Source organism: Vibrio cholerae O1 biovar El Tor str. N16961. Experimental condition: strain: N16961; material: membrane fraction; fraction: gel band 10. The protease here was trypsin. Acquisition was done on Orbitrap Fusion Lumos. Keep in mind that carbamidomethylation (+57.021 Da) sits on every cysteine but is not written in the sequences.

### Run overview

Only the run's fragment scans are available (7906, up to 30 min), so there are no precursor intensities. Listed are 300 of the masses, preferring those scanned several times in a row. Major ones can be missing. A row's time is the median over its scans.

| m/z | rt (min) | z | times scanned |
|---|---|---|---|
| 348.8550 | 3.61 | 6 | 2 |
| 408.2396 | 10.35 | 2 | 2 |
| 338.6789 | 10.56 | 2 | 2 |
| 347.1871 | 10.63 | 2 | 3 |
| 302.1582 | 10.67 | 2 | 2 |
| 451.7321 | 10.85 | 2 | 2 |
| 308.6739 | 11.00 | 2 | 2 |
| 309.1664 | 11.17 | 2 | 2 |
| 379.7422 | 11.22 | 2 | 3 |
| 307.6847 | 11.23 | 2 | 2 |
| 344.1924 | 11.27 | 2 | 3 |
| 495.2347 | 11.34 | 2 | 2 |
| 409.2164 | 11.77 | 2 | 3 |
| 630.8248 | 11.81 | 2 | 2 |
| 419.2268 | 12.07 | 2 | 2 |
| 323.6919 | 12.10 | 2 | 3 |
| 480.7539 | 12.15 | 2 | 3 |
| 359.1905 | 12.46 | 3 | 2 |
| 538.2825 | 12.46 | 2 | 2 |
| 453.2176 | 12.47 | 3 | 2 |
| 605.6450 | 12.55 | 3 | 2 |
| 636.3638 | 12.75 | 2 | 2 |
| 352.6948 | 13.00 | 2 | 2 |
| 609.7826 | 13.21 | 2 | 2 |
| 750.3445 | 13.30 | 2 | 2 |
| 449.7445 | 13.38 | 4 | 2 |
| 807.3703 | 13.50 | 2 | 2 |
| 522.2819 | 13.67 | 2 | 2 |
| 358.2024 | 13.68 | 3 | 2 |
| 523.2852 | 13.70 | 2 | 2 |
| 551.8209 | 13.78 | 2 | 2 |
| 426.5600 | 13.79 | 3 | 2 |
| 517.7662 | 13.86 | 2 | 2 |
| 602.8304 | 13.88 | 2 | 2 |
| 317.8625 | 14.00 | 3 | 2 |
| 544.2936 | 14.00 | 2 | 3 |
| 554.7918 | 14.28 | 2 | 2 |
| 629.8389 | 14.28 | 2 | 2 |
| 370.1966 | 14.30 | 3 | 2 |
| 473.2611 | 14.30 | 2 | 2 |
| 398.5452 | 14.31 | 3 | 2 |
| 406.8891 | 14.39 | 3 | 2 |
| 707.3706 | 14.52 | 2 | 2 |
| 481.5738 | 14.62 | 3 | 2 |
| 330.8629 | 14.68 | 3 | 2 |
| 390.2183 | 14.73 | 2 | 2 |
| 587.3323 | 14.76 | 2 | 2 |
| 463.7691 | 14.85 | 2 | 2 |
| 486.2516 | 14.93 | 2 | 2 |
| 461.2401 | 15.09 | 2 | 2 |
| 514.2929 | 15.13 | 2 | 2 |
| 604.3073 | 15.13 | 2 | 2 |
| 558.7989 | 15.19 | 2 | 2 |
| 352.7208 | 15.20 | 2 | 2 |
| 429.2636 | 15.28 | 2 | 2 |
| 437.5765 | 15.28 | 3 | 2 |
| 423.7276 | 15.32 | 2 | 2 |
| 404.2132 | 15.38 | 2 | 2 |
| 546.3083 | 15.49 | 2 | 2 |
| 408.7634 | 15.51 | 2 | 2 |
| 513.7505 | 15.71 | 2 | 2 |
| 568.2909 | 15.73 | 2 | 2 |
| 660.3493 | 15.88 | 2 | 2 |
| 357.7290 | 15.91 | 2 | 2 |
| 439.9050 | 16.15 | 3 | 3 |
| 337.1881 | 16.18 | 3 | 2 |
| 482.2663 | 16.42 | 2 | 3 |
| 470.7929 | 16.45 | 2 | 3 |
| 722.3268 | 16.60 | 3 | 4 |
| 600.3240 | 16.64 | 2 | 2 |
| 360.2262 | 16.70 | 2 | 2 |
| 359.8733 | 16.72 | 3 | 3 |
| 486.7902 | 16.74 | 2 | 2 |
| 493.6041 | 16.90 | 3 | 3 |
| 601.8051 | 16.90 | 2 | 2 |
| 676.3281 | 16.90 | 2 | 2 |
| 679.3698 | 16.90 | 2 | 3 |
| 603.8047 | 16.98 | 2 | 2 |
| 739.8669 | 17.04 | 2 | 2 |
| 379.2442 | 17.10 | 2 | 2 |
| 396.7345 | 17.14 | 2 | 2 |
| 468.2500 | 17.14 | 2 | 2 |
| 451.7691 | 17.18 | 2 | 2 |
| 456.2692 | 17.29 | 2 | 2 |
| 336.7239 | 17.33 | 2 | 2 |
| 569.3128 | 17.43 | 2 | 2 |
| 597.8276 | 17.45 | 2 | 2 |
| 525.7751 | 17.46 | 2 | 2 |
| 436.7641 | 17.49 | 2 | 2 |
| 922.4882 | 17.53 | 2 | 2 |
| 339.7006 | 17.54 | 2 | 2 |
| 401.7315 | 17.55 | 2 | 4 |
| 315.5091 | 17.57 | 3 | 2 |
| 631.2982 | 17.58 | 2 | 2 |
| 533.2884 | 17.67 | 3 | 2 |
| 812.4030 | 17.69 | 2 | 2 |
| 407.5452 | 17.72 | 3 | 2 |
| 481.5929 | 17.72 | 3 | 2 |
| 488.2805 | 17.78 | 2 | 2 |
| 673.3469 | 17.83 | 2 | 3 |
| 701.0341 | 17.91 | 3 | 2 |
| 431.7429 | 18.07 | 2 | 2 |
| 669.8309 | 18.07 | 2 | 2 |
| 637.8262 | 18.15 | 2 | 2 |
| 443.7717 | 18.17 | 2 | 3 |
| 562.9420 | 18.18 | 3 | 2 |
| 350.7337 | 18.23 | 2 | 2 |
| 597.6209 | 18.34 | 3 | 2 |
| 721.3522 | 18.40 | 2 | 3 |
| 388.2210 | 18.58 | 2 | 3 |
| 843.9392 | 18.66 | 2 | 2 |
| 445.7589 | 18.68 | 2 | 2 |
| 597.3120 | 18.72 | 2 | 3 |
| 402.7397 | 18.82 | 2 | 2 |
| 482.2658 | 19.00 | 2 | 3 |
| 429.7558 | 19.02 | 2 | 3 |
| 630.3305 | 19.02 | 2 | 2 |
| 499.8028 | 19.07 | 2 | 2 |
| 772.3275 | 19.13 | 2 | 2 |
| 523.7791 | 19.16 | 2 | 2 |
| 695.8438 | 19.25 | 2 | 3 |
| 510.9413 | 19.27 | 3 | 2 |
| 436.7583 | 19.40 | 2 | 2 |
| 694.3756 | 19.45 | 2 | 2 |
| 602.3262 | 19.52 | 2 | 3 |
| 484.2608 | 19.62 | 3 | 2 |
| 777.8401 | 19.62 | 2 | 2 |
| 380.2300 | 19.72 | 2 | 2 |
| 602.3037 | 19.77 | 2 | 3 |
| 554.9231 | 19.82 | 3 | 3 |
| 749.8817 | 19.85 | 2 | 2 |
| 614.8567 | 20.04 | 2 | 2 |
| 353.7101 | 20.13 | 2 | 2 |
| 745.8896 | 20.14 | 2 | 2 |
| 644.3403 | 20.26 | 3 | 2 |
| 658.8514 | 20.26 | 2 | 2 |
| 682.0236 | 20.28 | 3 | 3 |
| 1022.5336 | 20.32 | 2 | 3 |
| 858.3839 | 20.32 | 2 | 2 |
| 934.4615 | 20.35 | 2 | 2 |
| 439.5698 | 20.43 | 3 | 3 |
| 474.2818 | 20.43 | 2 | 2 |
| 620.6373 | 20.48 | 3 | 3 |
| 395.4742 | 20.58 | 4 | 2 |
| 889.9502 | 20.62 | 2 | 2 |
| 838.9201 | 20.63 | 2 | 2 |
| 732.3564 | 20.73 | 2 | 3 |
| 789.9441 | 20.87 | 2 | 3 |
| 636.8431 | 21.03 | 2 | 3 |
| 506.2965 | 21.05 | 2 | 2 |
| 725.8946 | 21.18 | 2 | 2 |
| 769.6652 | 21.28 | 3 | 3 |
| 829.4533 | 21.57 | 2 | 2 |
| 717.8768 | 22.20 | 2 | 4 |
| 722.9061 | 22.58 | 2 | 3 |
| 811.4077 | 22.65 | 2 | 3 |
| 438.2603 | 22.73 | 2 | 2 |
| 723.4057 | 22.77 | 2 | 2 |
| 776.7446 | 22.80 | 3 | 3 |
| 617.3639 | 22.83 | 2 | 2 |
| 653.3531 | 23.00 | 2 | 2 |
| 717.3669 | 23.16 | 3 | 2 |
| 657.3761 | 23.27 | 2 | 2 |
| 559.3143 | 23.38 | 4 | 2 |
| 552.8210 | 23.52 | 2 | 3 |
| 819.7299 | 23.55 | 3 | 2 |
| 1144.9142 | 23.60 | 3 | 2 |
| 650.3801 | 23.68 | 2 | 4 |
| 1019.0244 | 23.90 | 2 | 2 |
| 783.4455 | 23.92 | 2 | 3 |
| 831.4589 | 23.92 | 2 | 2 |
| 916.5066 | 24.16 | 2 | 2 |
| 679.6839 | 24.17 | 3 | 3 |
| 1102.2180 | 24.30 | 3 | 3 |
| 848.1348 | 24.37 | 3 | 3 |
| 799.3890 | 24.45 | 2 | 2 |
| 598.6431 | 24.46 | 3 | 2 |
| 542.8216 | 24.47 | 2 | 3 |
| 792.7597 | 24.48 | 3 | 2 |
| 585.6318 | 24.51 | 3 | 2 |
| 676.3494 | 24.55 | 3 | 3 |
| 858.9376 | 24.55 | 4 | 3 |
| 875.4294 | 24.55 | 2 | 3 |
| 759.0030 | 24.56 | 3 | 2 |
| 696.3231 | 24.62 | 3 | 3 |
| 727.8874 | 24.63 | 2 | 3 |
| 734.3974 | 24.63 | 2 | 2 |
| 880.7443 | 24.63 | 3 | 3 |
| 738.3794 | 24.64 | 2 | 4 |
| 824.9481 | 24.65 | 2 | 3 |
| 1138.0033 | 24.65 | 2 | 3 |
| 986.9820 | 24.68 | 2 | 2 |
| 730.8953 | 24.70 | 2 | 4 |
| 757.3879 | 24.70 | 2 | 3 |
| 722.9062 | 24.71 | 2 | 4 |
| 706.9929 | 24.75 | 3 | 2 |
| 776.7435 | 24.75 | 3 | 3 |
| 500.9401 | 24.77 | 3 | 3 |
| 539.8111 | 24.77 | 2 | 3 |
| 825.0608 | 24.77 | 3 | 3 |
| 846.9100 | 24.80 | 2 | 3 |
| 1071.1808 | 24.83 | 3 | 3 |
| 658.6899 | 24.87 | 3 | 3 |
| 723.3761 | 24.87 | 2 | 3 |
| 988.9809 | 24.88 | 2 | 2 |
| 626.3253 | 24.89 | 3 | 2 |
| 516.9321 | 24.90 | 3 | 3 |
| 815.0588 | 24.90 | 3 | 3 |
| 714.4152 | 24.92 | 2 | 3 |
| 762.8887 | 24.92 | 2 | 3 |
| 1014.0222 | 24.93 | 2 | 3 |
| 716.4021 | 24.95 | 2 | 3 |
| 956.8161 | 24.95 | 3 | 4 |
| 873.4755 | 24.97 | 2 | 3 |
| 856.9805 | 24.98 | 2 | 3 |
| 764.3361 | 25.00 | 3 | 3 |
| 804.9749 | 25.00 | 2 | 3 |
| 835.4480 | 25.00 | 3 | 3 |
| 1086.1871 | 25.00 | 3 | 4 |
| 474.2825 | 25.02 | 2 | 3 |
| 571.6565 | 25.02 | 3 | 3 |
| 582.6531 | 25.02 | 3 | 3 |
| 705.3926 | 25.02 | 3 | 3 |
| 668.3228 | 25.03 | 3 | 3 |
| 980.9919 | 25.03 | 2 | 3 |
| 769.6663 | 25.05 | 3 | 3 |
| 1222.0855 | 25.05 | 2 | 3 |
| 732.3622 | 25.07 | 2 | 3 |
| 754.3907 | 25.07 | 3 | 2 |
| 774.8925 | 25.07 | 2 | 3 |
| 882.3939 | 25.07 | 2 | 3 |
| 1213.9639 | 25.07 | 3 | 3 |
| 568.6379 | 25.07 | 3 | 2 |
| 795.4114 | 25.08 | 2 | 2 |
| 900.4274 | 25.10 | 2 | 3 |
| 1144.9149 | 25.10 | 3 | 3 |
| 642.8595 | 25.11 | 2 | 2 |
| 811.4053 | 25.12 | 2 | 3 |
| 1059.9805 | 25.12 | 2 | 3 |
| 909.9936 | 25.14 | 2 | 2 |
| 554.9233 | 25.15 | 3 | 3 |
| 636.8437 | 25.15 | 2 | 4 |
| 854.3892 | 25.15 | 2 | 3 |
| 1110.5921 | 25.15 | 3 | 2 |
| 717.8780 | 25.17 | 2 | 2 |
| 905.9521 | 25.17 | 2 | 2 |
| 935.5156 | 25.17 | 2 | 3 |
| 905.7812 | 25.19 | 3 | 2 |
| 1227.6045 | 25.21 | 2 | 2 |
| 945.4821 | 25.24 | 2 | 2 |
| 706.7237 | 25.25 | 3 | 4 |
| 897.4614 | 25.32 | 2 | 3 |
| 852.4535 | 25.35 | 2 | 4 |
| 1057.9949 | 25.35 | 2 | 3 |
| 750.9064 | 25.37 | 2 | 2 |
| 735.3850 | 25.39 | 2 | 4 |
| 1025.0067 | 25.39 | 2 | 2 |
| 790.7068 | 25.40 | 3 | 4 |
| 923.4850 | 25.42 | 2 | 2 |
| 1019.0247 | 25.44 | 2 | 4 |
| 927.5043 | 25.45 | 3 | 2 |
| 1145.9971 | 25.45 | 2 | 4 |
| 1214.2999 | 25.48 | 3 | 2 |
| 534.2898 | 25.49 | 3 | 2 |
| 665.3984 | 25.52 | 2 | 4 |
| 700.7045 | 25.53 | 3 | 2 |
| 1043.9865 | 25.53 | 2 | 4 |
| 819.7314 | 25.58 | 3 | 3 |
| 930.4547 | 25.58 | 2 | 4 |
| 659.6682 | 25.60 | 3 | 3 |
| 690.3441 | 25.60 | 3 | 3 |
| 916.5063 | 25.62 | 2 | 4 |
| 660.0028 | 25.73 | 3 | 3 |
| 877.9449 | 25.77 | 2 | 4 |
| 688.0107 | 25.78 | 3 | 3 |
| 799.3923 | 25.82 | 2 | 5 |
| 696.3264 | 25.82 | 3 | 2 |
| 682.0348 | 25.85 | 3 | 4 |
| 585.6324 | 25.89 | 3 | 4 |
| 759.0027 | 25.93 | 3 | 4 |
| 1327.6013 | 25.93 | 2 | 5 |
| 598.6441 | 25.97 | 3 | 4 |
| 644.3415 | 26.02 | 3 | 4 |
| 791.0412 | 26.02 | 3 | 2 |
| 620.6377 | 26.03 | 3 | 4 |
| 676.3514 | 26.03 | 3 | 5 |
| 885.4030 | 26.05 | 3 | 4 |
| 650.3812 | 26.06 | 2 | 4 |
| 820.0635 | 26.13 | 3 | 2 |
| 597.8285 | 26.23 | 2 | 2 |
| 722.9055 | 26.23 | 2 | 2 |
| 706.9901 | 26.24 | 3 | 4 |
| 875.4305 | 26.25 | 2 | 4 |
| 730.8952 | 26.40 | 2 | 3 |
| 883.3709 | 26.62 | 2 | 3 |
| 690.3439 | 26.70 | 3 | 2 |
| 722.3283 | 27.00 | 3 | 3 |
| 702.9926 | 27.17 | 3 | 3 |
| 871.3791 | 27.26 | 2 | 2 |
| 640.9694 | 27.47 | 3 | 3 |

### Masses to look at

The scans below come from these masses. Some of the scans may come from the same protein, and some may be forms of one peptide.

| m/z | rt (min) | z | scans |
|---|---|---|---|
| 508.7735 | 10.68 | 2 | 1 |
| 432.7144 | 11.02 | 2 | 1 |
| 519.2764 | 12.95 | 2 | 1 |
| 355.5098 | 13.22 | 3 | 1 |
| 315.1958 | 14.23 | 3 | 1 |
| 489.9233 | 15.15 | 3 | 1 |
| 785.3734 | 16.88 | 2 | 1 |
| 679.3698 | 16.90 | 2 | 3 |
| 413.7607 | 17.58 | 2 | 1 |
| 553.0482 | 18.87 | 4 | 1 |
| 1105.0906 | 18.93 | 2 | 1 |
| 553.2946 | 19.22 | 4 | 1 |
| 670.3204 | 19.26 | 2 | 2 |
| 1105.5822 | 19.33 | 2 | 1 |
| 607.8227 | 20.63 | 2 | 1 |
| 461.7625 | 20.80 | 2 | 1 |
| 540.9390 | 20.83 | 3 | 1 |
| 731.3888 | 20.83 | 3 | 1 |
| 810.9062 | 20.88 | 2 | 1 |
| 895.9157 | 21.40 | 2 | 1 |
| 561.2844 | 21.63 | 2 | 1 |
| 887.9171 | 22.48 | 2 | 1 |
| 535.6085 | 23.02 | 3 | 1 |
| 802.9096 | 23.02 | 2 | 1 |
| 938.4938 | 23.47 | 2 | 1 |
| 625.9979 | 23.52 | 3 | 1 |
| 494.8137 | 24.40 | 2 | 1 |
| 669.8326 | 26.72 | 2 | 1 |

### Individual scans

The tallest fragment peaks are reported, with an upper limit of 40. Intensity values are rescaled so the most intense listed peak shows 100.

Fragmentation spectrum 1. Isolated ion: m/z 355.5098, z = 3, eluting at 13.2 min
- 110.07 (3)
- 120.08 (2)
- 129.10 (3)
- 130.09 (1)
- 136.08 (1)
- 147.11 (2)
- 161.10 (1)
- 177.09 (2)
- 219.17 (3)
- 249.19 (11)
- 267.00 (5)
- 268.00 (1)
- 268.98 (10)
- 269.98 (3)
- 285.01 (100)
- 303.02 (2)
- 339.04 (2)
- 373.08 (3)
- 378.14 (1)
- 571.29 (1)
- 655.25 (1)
Fragment ions: 147.11 y1, 571.29 y4, 129.10 y1-18, 130.09 y1-17, 110.07 imm. H, 120.08 imm. F, 136.08 imm. Y
Match: VQEHYNFK
Posterior probability: 90%

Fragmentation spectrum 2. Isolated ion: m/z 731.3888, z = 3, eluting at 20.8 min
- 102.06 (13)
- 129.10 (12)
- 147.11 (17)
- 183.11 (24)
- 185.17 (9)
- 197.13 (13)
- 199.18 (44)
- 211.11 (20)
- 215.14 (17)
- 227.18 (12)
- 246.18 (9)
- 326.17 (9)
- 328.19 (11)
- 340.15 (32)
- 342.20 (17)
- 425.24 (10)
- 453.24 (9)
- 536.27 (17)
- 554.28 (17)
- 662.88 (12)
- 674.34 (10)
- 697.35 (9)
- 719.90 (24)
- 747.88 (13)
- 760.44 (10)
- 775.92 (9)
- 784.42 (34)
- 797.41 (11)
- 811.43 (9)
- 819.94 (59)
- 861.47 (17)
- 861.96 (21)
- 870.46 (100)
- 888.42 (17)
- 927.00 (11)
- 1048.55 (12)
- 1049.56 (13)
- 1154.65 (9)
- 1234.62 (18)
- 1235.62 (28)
Fragment ions: 147.11 y1, 246.18 y2, 197.13 y3^2, 760.44 y7, 1154.65 y10, 662.88 y12^2, 719.90 y13^2, 784.42 y14^2, 819.94 y15^2, 870.46 y16^2, 927.00 y17^2, 211.11 b2, 340.15 b3, 453.24 b4, 554.28 b5, 129.10 y1-18, 811.43 y15-17^2, 861.47 y16-18^2, 861.96 y16-17^2, 536.27 b5-18, 183.11 a2, 425.24 a4, 215.14 IT internal, 342.20 VEI internal, 102.06 imm. E
Match: (pyro)-QVEITAENGLHTRPAAQFVK
Posterior probability: 99%

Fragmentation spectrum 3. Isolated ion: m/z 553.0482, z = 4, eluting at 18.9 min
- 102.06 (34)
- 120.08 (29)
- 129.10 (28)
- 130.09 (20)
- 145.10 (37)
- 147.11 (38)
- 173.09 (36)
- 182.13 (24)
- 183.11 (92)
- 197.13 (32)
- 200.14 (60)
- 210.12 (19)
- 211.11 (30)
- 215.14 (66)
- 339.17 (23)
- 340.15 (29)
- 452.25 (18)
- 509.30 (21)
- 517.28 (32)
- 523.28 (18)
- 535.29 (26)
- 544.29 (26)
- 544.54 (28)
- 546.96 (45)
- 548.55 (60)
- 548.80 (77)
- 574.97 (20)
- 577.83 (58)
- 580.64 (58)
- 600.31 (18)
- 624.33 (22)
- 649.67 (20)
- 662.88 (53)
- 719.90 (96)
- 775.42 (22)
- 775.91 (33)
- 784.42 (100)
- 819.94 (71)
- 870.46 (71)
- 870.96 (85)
Against scan 2, the neutral mass is about 17.02 Da heavier. Recurring here: that scan's y1, y3^2, y12^2, y13^2, y14^2, y15^2 and y16^2.
Fragment ions: 147.11 y1, 197.13 y3^2, 509.30 y9^2, 577.83 y10^2, 662.88 y12^2, 719.90 y13^2, 784.42 y14^2, 523.28 y14^3, 819.94 y15^2, 546.96 y15^3, 870.46 y16^2, 580.64 y16^3, 129.10 y1-18, 130.09 y1-17, 775.42 y14-18^2, 775.91 y14-17^2, 210.12 b2-18, 211.11 b2-17, 339.17 b3-18, 340.15 b3-17, 452.25 b4-18, 624.33 b6-18, 200.14 a2, 548.55 prec-18^4, 548.80 prec-17^4, 145.10 TA-28 internal, 173.09 TA internal, 215.14 IT internal, 102.06 imm. E, 120.08 imm. F, 870.96 y16^2 iso1
Match: QVEITAENGLHTRPAAQFVK
Posterior probability: 90%

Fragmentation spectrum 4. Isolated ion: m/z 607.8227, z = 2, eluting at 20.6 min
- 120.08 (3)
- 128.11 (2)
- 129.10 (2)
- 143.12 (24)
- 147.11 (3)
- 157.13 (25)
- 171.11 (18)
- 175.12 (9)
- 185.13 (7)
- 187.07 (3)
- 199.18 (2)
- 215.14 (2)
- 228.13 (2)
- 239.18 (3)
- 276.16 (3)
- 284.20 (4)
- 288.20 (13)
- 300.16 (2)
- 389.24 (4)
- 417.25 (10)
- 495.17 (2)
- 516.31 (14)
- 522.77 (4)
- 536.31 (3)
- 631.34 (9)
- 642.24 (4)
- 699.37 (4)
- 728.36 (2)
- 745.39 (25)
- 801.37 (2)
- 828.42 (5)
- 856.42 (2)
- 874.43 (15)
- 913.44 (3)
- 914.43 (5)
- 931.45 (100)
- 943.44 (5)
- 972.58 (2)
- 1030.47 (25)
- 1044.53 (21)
Fragment ions: 175.12 y1, 288.20 y2, 417.25 y3, 516.31 y4, 631.34 y5, 745.39 y6, 874.43 y7, 931.45 y8, 1044.53 y9, 522.77 y9^2, 171.11 b2, 284.20 b3, 728.36 y6-17, 856.42 y7-18, 913.44 y8-18, 914.43 y8-17, 143.12 a2, 187.07 GE internal, 300.16 LGE internal
Match: GLLGENDVEIR
Posterior probability: 99%

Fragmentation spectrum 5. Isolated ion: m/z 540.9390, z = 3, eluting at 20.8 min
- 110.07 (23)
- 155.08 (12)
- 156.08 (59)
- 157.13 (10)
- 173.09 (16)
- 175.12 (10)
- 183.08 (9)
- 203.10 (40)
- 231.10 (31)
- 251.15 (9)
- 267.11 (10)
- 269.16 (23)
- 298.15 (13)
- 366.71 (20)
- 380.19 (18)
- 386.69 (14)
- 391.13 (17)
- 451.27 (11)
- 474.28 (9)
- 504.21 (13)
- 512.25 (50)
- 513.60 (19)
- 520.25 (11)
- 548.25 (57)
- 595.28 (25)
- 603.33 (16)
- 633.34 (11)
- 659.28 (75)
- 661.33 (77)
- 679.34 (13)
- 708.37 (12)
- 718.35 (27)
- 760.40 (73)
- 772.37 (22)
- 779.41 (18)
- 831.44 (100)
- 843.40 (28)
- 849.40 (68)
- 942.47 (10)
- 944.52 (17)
Fragment ions: 156.08 y1, 269.16 y2, 512.25 y4, 659.28 y5, 772.37 y6, 386.69 y6^2, 843.40 y7, 942.47 y8, 661.33 y11^2, 679.34 b6, 251.15 y2-18, 380.19 y3-17, 595.28 y5-64, 708.37 y6-64, 779.41 y7-64, 183.08 b2-18, 548.25 b5-18, 760.40 b7-18, 831.44 b8-18, 944.52 b9-18, 173.09 a2, 267.11 EH internal, 391.13 M(ox)DQ internal, 504.21 LM(ox)DQ internal, 110.07 imm. H
Match: EAVEHLVALM(ox)DQLH
Posterior probability: 99%
Further peaks fit a co-eluting peptide: TEMDEWIR [z=2] - 175.12 y1, 231.10 b2, 474.28 y3, 603.33 y4, 718.35 y5, 849.40 y6

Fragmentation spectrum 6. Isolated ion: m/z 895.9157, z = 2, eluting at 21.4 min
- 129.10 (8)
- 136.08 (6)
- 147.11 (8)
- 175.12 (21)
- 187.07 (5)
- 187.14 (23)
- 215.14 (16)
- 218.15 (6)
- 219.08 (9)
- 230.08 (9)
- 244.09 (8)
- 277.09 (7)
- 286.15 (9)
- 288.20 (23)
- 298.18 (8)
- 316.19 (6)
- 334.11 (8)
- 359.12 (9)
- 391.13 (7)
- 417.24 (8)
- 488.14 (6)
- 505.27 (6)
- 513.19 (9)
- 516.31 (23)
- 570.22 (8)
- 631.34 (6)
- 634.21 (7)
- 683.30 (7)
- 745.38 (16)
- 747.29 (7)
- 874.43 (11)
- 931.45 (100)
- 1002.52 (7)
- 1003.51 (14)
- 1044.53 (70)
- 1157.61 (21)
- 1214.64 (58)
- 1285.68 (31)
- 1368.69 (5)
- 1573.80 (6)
Against scan 4, this peptide measures about 576.19 Da heavier. The peaks in common include scan 4's y2, y3, y4, y5, y6, y7, y8 and y9. Moved by the same mass: that scan's b2 to 747.29 (b8 here).
Fragment ions: 175.12 y1, 288.20 y2, 417.24 y3, 516.31 y4, 631.34 y5, 745.38 y6, 874.43 y7, 931.45 y8, 1044.53 y9, 1157.61 y10, 1214.64 y11, 1285.68 y12, 230.08 b3, 359.12 b4, 634.21 b7, 747.29 b8, 488.14 b5-18, 513.19 b6-64, 570.22 b7-64, 683.30 b8-64, 187.07 GE internal, 219.08 M(ox)A internal, 244.09 EN internal, 277.09 EM(ox) internal, 334.11 GEM(ox) internal, 391.13 GGEM(ox) internal
Match: DGGEM(ox)AGLLGENDVEIR
Posterior probability: 99%

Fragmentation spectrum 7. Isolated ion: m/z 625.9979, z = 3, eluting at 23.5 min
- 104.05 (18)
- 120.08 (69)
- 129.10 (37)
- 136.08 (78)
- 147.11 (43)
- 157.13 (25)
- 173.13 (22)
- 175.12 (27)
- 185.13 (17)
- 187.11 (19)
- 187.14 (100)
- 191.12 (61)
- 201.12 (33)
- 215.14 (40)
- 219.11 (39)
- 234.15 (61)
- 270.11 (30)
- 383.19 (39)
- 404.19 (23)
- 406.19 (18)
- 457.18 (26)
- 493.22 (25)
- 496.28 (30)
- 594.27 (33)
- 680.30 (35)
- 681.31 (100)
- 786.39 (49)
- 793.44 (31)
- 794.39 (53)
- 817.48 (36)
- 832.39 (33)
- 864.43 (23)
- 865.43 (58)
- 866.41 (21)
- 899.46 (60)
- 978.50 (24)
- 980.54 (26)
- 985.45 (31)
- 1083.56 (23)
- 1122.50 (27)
Fragment ions: 147.11 y1, 234.15 y2, 864.43 y9, 219.11 b2, 404.19 b4, 786.39 b8, 899.46 b9, 1083.56 b11, 129.10 y1-18, 191.12 a2, 383.19 PGDI internal, 496.28 PGDIL internal, 120.08 imm. F
Match: AFGQPGDILLAISTSGNSK
Posterior probability: 90%

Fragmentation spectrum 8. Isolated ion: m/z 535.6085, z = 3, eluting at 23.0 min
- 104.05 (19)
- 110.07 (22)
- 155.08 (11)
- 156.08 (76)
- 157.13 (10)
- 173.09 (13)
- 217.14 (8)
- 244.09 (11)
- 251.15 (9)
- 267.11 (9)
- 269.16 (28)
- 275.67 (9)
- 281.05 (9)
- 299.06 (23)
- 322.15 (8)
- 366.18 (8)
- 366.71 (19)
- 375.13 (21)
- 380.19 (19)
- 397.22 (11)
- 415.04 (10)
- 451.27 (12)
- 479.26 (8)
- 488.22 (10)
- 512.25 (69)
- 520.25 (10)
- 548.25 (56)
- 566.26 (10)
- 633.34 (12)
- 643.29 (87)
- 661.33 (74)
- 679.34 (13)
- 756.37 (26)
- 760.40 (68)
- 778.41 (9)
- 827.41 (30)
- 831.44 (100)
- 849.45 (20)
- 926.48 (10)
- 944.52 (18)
Against scan 5, the neutral mass is about 15.99 Da lighter. Recurring here: scan 5's b6, y1, y2 and y4. Shifted by that mass: scan 5's y5 to 643.29, y6 to 756.37, y7 to 827.41, y8 to 926.48.
Fragment ions: 156.08 y1, 269.16 y2, 397.22 y3, 512.25 y4, 643.29 y5, 322.15 y5^2, 756.37 y6, 827.41 y7, 926.48 y8, 566.26 b5, 679.34 b6, 778.41 b7, 849.45 b8, 251.15 y2-18, 380.19 y3-17, 548.25 b5-18, 661.33 b6-18, 760.40 b7-18, 831.44 b8-18, 944.52 b9-18, 173.09 a2, 244.09 DQ internal, 267.11 EH internal, 366.18 VEH internal, 375.13 MDQ internal, 479.26 VEHL internal, 488.22 LMDQ internal, 104.05 imm. M, 110.07 imm. H
Match: EAVEHLVALMDQLH
Posterior probability: 99%

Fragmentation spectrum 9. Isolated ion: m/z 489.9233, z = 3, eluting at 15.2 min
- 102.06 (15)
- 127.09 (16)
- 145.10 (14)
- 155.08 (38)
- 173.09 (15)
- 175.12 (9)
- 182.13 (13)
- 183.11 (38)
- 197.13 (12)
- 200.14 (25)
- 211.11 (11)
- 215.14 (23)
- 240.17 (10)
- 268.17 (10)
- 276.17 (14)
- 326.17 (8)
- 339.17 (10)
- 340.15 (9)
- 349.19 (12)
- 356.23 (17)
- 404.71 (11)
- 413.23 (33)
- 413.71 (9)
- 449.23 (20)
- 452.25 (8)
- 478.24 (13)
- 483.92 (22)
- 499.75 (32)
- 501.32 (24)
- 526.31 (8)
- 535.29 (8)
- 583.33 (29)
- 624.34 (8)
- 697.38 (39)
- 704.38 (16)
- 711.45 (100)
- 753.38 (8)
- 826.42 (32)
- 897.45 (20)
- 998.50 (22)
Against scan 3, the neutral mass is about 741.42 Da lighter. Moved by the same mass, divided by the ion's charge: that scan's y13^2 to 349.19 (y6^2 here), y14^2 to 413.71 (y7^2 here), y15^2 to 449.23 (y8^2 here), y16^2 to 499.75 (y9^2 here).
Fragment ions: 175.12 y1, 276.17 y2, 413.23 y3, 526.31 y4, 583.33 y5, 697.38 y6, 349.19 y6^2, 826.42 y7, 413.71 y7^2, 897.45 y8, 449.23 y8^2, 998.50 y9, 499.75 y9^2, 404.71 y7-18^2, 211.11 b2-17, 339.17 b3-18, 340.15 b3-17, 452.25 b4-18, 624.34 b6-18, 753.38 b7-18, 200.14 a2, 483.92 prec-18^3, 145.10 TA-28 internal, 155.08 TA-18 internal, 173.09 TA internal, 197.13 IT-18 internal, 215.14 IT internal, 102.06 imm. E
Match: QVEITAENGLHTR
Posterior probability: 99%

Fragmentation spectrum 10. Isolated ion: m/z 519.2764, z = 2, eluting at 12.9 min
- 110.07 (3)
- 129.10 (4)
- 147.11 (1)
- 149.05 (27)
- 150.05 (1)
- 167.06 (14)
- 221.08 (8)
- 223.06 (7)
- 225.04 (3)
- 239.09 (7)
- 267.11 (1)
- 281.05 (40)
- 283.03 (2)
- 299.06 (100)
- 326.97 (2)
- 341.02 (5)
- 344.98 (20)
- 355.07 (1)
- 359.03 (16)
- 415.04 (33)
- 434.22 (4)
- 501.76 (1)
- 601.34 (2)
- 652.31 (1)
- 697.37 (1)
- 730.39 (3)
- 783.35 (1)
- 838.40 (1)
Fragment ions: 601.34 y5, 730.39 y6, 434.22 y7^2, 110.07 imm. H
Match: GLHEALNQR
Posterior probability: 90%

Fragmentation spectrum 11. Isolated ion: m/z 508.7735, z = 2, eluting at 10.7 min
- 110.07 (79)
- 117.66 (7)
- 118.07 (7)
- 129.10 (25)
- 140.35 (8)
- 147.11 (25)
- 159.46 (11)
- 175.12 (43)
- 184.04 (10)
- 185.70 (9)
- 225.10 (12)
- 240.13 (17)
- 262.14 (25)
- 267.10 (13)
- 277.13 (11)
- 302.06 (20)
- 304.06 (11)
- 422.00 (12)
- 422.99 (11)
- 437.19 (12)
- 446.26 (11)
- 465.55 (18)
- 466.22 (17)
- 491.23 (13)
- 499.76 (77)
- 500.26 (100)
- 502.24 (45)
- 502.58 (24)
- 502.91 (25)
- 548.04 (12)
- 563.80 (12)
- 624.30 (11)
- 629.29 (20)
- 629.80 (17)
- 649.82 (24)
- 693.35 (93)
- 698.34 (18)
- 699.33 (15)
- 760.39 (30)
Fragment ions: -
Match: none found

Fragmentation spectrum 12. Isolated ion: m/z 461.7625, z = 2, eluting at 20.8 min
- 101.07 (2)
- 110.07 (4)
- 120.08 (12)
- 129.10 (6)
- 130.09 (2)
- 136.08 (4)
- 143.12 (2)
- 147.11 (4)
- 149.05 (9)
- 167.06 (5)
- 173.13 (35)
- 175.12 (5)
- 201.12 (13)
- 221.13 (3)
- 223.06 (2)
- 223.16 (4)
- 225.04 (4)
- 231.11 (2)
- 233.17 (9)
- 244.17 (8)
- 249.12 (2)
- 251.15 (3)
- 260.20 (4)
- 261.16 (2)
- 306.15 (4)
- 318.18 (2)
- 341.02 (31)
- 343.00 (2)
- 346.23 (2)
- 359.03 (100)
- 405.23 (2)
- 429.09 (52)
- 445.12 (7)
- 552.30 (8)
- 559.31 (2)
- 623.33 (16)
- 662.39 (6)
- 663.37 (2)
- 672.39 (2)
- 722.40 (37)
Fragment ions: 175.12 y1, 405.23 y3, 552.30 y4, 623.33 y5, 722.40 y6, 201.12 b2, 173.13 a2, 318.18 VAF internal, 120.08 imm. F
Match: TVVAFMVR
Posterior probability: 99%

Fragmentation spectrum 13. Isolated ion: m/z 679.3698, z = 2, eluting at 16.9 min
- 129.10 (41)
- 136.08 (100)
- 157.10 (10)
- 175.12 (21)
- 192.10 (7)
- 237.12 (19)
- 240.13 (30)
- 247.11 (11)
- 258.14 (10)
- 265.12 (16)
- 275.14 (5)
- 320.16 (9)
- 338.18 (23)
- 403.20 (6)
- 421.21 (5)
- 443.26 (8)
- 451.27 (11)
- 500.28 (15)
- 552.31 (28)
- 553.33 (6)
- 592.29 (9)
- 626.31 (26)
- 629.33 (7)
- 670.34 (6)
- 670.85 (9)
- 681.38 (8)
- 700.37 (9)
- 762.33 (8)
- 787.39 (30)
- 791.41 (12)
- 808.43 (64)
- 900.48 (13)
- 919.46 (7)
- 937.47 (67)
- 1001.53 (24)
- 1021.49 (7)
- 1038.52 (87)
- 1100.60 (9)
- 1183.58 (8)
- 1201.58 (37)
Fragment ions: 443.26 y4, 500.28 y5, 629.33 y6, 700.37 y7, 787.39 y8, 900.48 y9, 1001.53 y10, 1100.60 y11, 258.14 b3, 129.10 y1-18, 240.13 b3-18, 670.85 prec-17^2
Match: GTVVTISAEGPQAK
Posterior probability: 98%
Further peaks fit a co-eluting peptide: GVYTEQQTLYR [z=2] - 157.10 b2, 175.12 y1, 320.16 b3, 338.18 y2, 421.21 b4, 451.27 y3, 552.31 y4, 808.43 y6, 937.47 y7, 1038.52 y8, 1201.58 y9

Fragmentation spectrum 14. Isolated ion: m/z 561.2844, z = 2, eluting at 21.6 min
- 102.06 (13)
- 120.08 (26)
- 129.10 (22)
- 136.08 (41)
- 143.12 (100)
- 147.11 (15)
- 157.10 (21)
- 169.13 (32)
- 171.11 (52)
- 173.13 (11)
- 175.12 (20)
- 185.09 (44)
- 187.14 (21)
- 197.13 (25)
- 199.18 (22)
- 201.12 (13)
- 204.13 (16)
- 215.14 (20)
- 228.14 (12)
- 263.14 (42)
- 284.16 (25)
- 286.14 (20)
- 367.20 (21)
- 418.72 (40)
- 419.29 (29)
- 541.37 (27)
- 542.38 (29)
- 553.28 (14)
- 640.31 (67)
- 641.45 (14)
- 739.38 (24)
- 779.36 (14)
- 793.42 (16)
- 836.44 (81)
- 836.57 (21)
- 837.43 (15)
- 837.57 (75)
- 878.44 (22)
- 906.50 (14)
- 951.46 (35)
Fragment ions: 147.11 y1, 204.13 y2, 367.20 y3, 553.28 y4, 640.31 y5, 739.38 y6, 836.44 y7, 418.72 y7^2, 951.46 y8, 171.11 b2, 286.14 b3, 129.10 y1-18, 143.12 a2, 169.13 PV-28 internal, 197.13 PV internal, 284.16 PVS internal, 136.08 imm. Y
Match: GLDPVSWYGK
Posterior probability: 99%

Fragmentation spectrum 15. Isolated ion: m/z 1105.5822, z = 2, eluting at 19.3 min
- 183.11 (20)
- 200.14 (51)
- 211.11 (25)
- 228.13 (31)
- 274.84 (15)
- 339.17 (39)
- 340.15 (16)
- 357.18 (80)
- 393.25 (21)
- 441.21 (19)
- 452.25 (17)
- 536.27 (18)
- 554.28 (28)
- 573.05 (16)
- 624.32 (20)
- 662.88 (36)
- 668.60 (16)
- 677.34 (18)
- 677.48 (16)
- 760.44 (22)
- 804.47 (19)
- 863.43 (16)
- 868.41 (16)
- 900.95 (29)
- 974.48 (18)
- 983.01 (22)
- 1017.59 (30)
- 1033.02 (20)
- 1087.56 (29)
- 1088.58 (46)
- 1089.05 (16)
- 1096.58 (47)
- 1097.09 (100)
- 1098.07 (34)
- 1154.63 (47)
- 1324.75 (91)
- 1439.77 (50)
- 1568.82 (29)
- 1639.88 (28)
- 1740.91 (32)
Against scan 9, this peptide measures about 742.40 Da heavier. Shifted by that mass: scan 9's y6 to 1439.77 (y13 here), y7 to 1568.82 (y14 here), y9 to 1740.91 (y16 here).
Fragment ions: 393.25 y3, 760.44 y7, 1017.59 y9, 1324.75 y12, 662.88 y12^2, 1439.77 y13, 1568.82 y14, 1740.91 y16, 228.13 b2, 357.18 b3, 211.11 b2-17, 339.17 b3-18, 340.15 b3-17, 452.25 b4-18, 554.28 b5-17, 868.41 b8-18, 900.95 b17-17^2, 974.48 b18-17^2, 200.14 a2, 1096.58 prec-18^2, 1097.09 prec-18^2 iso1
Match: QVEITAEN(deam)GLHTRPAAQFVK
Posterior probability: 99%

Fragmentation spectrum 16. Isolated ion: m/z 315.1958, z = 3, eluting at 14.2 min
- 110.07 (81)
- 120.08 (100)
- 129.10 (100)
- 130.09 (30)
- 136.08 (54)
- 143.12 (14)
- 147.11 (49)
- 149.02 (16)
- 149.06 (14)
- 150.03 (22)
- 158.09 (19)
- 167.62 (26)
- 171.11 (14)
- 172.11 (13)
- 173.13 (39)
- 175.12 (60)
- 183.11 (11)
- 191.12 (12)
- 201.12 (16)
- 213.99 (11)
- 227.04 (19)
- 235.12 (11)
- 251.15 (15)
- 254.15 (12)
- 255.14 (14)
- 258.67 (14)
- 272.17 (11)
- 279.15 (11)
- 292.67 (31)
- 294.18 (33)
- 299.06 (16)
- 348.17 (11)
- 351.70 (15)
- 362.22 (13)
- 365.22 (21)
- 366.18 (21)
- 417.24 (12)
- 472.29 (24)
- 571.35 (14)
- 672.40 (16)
Fragment ions: 147.11 y1, 294.18 y2, 365.22 y3, 183.11 y3^2, 351.70 y6^2, 129.10 y1-18, 130.09 y1-17, 362.22 b3-17, 472.29 prec^2, 110.07 imm. H, 120.08 imm. F
Match: KIHSLAFK
Posterior probability: 95%

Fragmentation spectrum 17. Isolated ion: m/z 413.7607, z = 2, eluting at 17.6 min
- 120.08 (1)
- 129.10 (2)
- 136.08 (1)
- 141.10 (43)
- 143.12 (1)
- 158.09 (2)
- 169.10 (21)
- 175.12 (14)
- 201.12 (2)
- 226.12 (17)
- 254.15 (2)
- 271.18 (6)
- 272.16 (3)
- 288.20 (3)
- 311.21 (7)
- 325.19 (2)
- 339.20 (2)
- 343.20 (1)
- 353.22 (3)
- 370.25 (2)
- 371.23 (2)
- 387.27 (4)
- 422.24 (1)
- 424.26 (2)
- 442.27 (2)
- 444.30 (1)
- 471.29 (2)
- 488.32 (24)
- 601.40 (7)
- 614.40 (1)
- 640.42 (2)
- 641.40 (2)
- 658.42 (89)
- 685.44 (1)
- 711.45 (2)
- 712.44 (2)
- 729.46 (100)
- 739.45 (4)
Fragment ions: 175.12 y1, 288.20 y2, 387.27 y3, 488.32 y4, 601.40 y5, 658.42 y6, 729.46 y7, 169.10 b2, 226.12 b3, 339.20 b4, 158.09 y1-17, 271.18 y2-17, 370.25 y3-17, 471.29 y4-17, 640.42 y6-18, 641.40 y6-17, 711.45 y7-18, 712.44 y7-17, 422.24 b5-18, 141.10 a2, 311.21 a4, 201.12 TV internal, 343.20 AGLT internal, 371.23 GLTV internal
Match: PAGLTVLR
Posterior probability: 99%

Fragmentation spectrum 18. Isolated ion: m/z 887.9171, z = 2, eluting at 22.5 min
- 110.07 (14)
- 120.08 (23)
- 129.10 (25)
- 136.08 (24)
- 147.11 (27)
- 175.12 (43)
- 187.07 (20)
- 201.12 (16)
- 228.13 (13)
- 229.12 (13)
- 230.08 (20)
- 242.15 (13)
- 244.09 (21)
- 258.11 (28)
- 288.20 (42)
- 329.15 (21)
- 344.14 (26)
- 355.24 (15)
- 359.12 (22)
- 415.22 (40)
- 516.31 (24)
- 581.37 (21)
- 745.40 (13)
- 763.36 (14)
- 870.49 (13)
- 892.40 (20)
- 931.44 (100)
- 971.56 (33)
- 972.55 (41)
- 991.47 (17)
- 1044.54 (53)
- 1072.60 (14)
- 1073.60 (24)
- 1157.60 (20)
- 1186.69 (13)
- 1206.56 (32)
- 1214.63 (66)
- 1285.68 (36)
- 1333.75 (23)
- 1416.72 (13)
Relative to scan 6, the neutral mass is about 16.00 Da lighter. Shared peaks include that scan's y2, y4, y6, y8, y9, y10, y11 and y12.
Fragment ions: 175.12 y1, 288.20 y2, 516.31 y4, 745.40 y6, 931.44 y8, 1044.54 y9, 1157.60 y10, 1214.63 y11, 1285.68 y12, 1416.72 y13, 230.08 b3, 359.12 b4, 187.07 GE internal, 242.15 AGL internal, 244.09 EN internal, 329.15 NDV internal, 355.24 AGLL internal
Match: DGGEMAGLLGENDVEIR
Posterior probability: 99%
Further peaks fit a co-eluting peptide: IDDLLSQVEGDSSELR [z=2] - 229.12 b2, 344.14 b3, 892.40 y8, 991.47 y9, 1206.56 y11

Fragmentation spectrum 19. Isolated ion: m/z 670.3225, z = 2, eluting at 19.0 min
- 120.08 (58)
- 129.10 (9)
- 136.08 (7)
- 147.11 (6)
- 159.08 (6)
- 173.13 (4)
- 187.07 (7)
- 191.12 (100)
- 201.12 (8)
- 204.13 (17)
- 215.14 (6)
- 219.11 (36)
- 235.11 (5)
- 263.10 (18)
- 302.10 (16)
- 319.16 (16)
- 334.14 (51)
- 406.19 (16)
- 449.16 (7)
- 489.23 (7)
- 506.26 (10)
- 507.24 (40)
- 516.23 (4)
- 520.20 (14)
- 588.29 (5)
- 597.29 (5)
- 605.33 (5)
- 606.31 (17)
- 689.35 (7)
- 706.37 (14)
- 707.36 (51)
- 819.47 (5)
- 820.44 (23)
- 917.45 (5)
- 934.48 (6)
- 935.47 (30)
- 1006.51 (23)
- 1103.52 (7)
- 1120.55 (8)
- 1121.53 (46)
Fragment ions: 147.11 y1, 204.13 y2, 319.16 y3, 406.19 y4, 507.24 y5, 606.31 y6, 707.36 y7, 820.44 y8, 935.47 y9, 1006.51 y10, 1121.53 y11, 219.11 b2, 334.14 b3, 520.20 b5, 129.10 y1-18, 489.23 y5-18, 689.35 y7-18, 917.45 y9-18, 1103.52 y11-18, 191.12 a2, 159.08 DA-28 internal, 173.13 TV-28 internal, 187.07 DA internal, 201.12 TV internal, 215.14 IT internal, 235.11 FD-28 internal, 263.10 FD internal, 302.10 DAD internal, 449.16 FDAD internal, 120.08 imm. F
Match: AFDADITVTSN(deam)GK
Posterior probability: 99%

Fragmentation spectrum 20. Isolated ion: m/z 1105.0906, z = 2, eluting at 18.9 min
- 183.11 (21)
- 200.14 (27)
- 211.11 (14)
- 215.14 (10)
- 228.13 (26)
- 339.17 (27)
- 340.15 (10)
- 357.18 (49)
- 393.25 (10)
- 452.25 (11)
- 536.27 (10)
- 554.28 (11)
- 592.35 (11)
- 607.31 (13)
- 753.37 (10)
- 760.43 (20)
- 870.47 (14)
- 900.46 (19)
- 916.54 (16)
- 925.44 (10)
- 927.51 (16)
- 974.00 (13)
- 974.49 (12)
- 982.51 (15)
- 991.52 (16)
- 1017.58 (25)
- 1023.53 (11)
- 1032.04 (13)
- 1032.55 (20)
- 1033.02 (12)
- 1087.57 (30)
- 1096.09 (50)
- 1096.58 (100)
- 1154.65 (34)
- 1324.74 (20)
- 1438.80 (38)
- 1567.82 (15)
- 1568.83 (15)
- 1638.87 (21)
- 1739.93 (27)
Relative to scan 15, the neutral mass is about 0.98 Da lighter. Shared peaks include that scan's b2, b3, y3, y7, y9 and y12. Moved by the same mass: scan 15's y13 to 1438.80, y14 to 1567.82, y16 to 1739.93.
Fragment ions: 393.25 y3, 592.35 y5, 760.43 y7, 916.54 y8, 1017.58 y9, 1154.65 y10, 1324.74 y12, 1438.80 y13, 1567.82 y14, 1638.87 y15, 1739.93 y16, 870.47 y16^2, 991.52 y18^2, 228.13 b2, 357.18 b3, 982.51 b18^2, 1032.04 b19^2, 1032.55 y19-17^2, 211.11 b2-17, 339.17 b3-18, 340.15 b3-17, 452.25 b4-18, 554.28 b5-17, 753.37 b7-18, 925.44 b9-17, 900.46 b17-17^2, 974.00 b18-17^2, 1023.53 b19-17^2, 200.14 a2, 1096.09 prec-18^2, 1096.58 prec-17^2, 215.14 IT internal, 1568.83 y14 iso1
Match: QVEITAENGLHTRPAAQFVK
Posterior probability: 99%

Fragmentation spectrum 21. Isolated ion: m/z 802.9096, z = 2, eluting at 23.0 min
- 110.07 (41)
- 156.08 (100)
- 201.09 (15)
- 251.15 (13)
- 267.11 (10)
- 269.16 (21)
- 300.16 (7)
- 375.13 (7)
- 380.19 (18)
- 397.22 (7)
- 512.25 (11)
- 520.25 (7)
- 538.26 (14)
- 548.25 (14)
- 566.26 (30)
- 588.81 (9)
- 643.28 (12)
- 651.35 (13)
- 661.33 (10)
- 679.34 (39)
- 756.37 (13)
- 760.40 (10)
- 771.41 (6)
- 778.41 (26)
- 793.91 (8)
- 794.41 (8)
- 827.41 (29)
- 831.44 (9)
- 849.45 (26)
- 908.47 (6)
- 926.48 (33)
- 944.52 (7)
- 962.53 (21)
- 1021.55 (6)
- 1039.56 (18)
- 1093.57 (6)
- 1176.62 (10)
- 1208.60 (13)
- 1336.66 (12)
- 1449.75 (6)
Same neutral mass as scan 8, at another charge and at about the same time. The peaks in common include that scan's y1, y2, y3, y4, y5, y6, y7 and y8.
Fragment ions: 156.08 y1, 269.16 y2, 397.22 y3, 512.25 y4, 643.28 y5, 756.37 y6, 827.41 y7, 926.48 y8, 1039.56 y9, 1176.62 y10, 588.81 y10^2, 201.09 b2, 300.16 b3, 566.26 b5, 679.34 b6, 778.41 b7, 849.45 b8, 962.53 b9, 1093.57 b10, 1208.60 b11, 1336.66 b12, 1449.75 b13, 251.15 y2-18, 380.19 y3-17, 908.47 y8-18, 1021.55 y9-18, 548.25 b5-18, 661.33 b6-18, 760.40 b7-18, 831.44 b8-18, 944.52 b9-18, 538.26 a5, 651.35 a6, 793.91 prec-18^2, 267.11 EH internal, 375.13 MDQ internal, 110.07 imm. H, 794.41 prec-18^2 iso1
Match: EAVEHLVALMDQLH
Posterior probability: 99%

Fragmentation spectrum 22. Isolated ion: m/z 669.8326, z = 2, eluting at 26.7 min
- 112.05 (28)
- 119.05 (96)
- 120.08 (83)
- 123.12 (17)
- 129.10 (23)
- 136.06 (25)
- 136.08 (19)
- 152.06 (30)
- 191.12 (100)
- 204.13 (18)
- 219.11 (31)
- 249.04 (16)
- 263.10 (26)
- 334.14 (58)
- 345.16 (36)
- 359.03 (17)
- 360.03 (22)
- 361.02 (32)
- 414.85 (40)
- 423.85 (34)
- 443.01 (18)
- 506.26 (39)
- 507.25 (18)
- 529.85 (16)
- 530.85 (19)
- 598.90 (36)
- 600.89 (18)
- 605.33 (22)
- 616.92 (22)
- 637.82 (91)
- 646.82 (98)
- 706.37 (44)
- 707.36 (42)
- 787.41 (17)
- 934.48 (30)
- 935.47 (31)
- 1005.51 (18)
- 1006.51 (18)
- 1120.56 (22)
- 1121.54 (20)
Against scan 19, the neutral mass is about 0.98 Da lighter. The peaks in common include that scan's b2, b3 and y2. Moved by the same mass: scan 19's y5 to 506.26, y6 to 605.33, y7 to 706.37, y9 to 934.48, y10 to 1005.51.
Fragment ions: 204.13 y2, 506.26 y5, 605.33 y6, 706.37 y7, 934.48 y9, 1005.51 y10, 1120.56 y11, 219.11 b2, 334.14 b3, 129.10 y1-18, 191.12 a2, 120.08 imm. F, 935.47 y9 iso1, 1006.51 y10 iso1
Match: AFDADITVTSNGK
Posterior probability: 99%

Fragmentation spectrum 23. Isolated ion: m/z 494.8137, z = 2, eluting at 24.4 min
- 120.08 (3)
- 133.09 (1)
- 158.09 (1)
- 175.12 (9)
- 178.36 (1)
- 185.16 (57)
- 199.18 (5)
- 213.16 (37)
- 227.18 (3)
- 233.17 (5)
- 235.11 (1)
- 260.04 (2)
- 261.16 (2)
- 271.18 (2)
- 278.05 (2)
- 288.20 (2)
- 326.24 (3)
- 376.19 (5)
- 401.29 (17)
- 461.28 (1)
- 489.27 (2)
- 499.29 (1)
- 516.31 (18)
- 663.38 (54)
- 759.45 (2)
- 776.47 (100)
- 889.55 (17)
Fragment ions: 175.12 y1, 288.20 y2, 401.29 y3, 516.31 y4, 663.38 y5, 776.47 y6, 889.55 y7, 213.16 b2, 326.24 b3, 158.09 y1-17, 271.18 y2-17, 499.29 y4-17, 759.45 y6-17, 185.16 a2, 199.18 LL-28 internal, 227.18 LL internal, 233.17 LF-28 internal, 261.16 LF internal, 376.19 LFD internal, 489.27 LLFD internal, 120.08 imm. F
Match: VLLFDLLR
Posterior probability: 99%

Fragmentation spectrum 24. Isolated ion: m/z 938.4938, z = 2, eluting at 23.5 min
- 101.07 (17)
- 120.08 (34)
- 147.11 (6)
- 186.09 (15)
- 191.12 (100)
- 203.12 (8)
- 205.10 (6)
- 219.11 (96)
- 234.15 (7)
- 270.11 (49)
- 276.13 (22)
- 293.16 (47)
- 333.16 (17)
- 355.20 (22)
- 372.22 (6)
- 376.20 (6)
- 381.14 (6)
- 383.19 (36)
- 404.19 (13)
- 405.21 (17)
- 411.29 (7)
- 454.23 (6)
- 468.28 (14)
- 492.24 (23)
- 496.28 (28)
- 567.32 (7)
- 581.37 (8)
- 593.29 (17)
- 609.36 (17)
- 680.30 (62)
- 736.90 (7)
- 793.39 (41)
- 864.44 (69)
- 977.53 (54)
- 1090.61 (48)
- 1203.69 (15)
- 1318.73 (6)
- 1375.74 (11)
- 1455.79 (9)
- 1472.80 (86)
The same neutral mass as scan 7, in a different charge state and at about the same time. The peaks in common include that scan's b2, b4, y1, y2 and y9.
Fragment ions: 147.11 y1, 234.15 y2, 405.21 y4, 492.24 y5, 593.29 y6, 864.44 y9, 977.53 y10, 1090.61 y11, 1203.69 y12, 1318.73 y13, 1375.74 y14, 1472.80 y15, 736.90 y15^2, 219.11 b2, 276.13 b3, 404.19 b4, 191.12 a2, 376.20 a4, 186.09 GQ internal, 205.10 FG internal, 270.11 PGD internal, 333.16 FGQ internal, 383.19 PGDI internal, 496.28 PGDIL internal, 609.36 PGDILL internal, 101.07 imm. Q, 120.08 imm. F
Match: AFGQPGDILLAISTSGNSK
Posterior probability: 99%

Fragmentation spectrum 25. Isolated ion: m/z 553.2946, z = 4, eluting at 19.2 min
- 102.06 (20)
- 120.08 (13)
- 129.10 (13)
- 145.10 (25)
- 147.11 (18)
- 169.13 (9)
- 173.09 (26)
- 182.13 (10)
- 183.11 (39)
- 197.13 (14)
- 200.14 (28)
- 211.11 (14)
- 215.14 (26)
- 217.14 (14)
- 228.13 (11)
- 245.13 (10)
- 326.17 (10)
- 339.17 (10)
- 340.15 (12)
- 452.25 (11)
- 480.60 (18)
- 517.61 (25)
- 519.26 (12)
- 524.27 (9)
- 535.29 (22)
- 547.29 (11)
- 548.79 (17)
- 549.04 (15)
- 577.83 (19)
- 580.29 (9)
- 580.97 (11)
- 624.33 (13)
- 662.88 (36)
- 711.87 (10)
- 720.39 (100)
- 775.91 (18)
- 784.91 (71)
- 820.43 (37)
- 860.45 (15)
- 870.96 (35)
Relative to scan 3, the neutral mass is about 0.99 Da heavier. Recurring here: scan 3's y1, y3^2, y10^2 and y12^2. Moved by the same mass, divided by the ion's charge: scan 3's y13^2 to 720.39, y14^2 to 784.91, y15^2 to 820.43, y15^3 to 547.29, y16^2 to 870.96.
Fragment ions: 147.11 y1, 197.13 y3^2, 577.83 y10^2, 662.88 y12^2, 720.39 y13^2, 480.60 y13^3, 784.91 y14^2, 820.43 y15^2, 547.29 y15^3, 870.96 y16^2, 580.97 y16^3, 228.13 b2, 129.10 y1-18, 711.87 y13-17^2, 775.91 y14-18^2, 211.11 b2-17, 339.17 b3-18, 340.15 b3-17, 452.25 b4-18, 624.33 b6-18, 200.14 a2, 548.79 prec-18^4, 549.04 prec-17^4, 145.10 TA-28 internal, 173.09 TA internal, 215.14 IT internal, 102.06 imm. E, 120.08 imm. F
Match: QVEITAEN(deam)GLHTRPAAQFVK
Posterior probability: 90%

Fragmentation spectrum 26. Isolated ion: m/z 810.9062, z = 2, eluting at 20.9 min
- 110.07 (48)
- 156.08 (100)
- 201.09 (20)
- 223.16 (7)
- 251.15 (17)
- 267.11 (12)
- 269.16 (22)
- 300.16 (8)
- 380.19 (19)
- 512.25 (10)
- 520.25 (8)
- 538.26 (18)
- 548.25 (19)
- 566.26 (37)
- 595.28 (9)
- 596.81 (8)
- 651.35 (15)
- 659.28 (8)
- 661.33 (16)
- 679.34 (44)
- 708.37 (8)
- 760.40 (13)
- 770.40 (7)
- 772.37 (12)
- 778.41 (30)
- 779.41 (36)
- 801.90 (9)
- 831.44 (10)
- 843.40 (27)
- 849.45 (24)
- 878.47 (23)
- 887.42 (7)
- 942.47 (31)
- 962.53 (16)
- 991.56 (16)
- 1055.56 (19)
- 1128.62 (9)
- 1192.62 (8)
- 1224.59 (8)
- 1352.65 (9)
The same neutral mass as scan 5, in a different charge state and at about the same time. Recurring here: that scan's y1, y2, y4, y5, y6, y7, y8 and y11^2.
Fragment ions: 156.08 y1, 269.16 y2, 512.25 y4, 659.28 y5, 772.37 y6, 843.40 y7, 942.47 y8, 1055.56 y9, 1192.62 y10, 596.81 y10^2, 661.33 y11^2, 201.09 b2, 300.16 b3, 566.26 b5, 679.34 b6, 778.41 b7, 849.45 b8, 962.53 b9, 1224.59 b11, 1352.65 b12, 251.15 y2-18, 380.19 y3-17, 595.28 y5-64, 708.37 y6-64, 779.41 y7-64, 878.47 y8-64, 991.56 y9-64, 1128.62 y10-64, 548.25 b5-18, 760.40 b7-18, 831.44 b8-18, 538.26 a5, 651.35 a6, 801.90 prec-18^2, 267.11 EH internal, 110.07 imm. H
Match: EAVEHLVALM(ox)DQLH
Posterior probability: 99%

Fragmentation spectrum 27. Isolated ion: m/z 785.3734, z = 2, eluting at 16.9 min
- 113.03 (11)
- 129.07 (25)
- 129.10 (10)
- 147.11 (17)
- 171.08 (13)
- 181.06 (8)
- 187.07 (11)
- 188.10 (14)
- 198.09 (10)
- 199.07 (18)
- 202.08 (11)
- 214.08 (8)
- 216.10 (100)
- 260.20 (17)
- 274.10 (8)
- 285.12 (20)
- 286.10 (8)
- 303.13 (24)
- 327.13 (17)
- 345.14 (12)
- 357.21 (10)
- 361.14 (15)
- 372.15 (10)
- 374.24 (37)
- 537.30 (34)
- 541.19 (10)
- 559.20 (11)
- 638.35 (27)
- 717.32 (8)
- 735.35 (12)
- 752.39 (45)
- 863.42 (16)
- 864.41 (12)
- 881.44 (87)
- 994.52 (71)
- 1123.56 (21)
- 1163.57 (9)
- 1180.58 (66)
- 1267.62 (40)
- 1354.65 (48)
Fragment ions: 147.11 y1, 260.20 y2, 374.24 y3, 537.30 y4, 638.35 y5, 752.39 y6, 881.44 y7, 994.52 y8, 1123.56 y9, 1180.58 y10, 1267.62 y11, 1354.65 y12, 216.10 b2, 303.13 b3, 129.10 y1-18, 357.21 y3-17, 863.42 y7-18, 864.41 y7-17, 198.09 b2-18, 199.07 b2-17, 285.12 b3-18, 286.10 b3-17, 372.15 b4-18, 559.20 b6-17, 188.10 a2, 187.07 GE internal, 202.08 NS internal, 274.10 SGE internal, 327.13 ENT-18 internal, 345.14 ENT internal, 361.14 SSGE internal
Match: TNSSGEIENTYNLK
Posterior probability: 99%

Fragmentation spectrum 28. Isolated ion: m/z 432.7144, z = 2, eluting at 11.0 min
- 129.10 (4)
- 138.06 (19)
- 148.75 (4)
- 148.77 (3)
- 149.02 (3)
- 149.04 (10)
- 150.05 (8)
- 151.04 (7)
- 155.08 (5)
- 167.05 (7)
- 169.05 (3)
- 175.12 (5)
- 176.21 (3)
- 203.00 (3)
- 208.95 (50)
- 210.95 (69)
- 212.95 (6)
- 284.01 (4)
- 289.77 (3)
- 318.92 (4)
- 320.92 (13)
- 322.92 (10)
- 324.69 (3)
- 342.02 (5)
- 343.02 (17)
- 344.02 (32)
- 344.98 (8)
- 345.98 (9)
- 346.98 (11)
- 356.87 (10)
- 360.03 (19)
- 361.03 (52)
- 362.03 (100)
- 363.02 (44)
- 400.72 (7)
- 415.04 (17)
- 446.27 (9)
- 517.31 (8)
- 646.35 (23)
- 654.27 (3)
Fragment ions: 175.12 y1, 446.27 y4, 517.31 y5, 646.35 y6, 155.08 b2-64, 400.72 prec-64^2
Match: AM(ox)EAAVTR
Posterior probability: 90%

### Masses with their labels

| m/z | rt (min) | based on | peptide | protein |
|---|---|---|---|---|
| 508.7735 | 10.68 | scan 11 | unlabelled | - |
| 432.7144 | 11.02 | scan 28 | AM(ox)EAAVTR | diaA |
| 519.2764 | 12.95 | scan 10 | GLHEALNQR | cyclic-guanylate-specific phosphodiesterase (Q9KU65) |
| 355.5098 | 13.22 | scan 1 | VQEHYNFK | cyclic-guanylate-specific phosphodiesterase (Q9KU65) |
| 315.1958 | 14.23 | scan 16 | KIHSLAFK | cyclic-guanylate-specific phosphodiesterase (Q9KU65) |
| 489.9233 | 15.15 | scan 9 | QVEITAENGLHTR | ptsH |
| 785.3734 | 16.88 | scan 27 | TNSSGEIENTYNLK | FixG-related protein (Q9KVV3) |
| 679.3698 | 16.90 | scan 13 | GTVVTISAEGPQAK | ptsH |
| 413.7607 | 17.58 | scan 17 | PAGLTVLR | FixG-related protein (Q9KVV3) |
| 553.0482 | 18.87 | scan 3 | QVEITAENGLHTRPAAQFVK | ptsH |
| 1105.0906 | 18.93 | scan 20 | QVEITAENGLHTRPAAQFVK | ptsH |
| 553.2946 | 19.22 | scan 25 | QVEITAEN(deam)GLHTRPAAQFVK | ptsH |
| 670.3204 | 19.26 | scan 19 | AFDADITVTSN(deam)GK | ptsH |
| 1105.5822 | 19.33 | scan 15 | QVEITAEN(deam)GLHTRPAAQFVK | ptsH |
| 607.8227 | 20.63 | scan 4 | GLLGENDVEIR | diaA |
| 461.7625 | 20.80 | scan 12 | TVVAFMVR | Chemotaxis protein CheV, putative (Q9KKZ6) |
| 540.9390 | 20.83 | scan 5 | EAVEHLVALM(ox)DQLH | ptsH |
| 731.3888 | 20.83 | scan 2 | (pyro)-QVEITAENGLHTRPAAQFVK | ptsH |
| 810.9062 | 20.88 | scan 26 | EAVEHLVALM(ox)DQLH | ptsH |
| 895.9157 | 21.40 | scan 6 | DGGEM(ox)AGLLGENDVEIR | diaA |
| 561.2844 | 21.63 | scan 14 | GLDPVSWYGK | FixG-related protein (Q9KVV3) |
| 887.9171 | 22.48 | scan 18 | DGGEMAGLLGENDVEIR | diaA |
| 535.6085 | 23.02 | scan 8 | EAVEHLVALMDQLH | ptsH |
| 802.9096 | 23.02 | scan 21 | EAVEHLVALMDQLH | ptsH |
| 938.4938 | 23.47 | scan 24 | AFGQPGDILLAISTSGNSK | diaA |
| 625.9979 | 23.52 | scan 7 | AFGQPGDILLAISTSGNSK | diaA |
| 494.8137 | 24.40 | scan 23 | VLLFDLLR | cyclic-guanylate-specific phosphodiesterase (Q9KU65) |
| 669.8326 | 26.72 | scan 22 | AFDADITVTSNGK | ptsH |

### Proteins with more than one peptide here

- Scans 1, 10, 16 and 23: 4 peptides of cyclic-guanylate-specific phosphodiesterase (VC_0658, Q9KU65). These scans cover residues 6-13, 45-52, 162-169 and 419-427 of its 685 residues.
- Scans 2, 3, 5, 8, 9, 13, 15, 19, 20, 21, 22, 25 and 26: 5 peptides of Phosphocarrier protein HPr (ptsH, Q9KTD6). These scans cover residues 5-24, 28-40 and 58-85 of its 85 residues.
- Scans 4, 6, 7, 18, 24 and 28: 4 peptides of Phosphoheptose isomerase (diaA, A0A085Q5A7). These scans cover residues 105-123, 128-135 and 146-162 of its 196 residues.
- Scans 14, 17 and 27: 3 peptides of FixG-related protein (VC_0036, Q9KVV3). These scans cover residues 387-394, 402-415 and 432-441 of its 495 residues.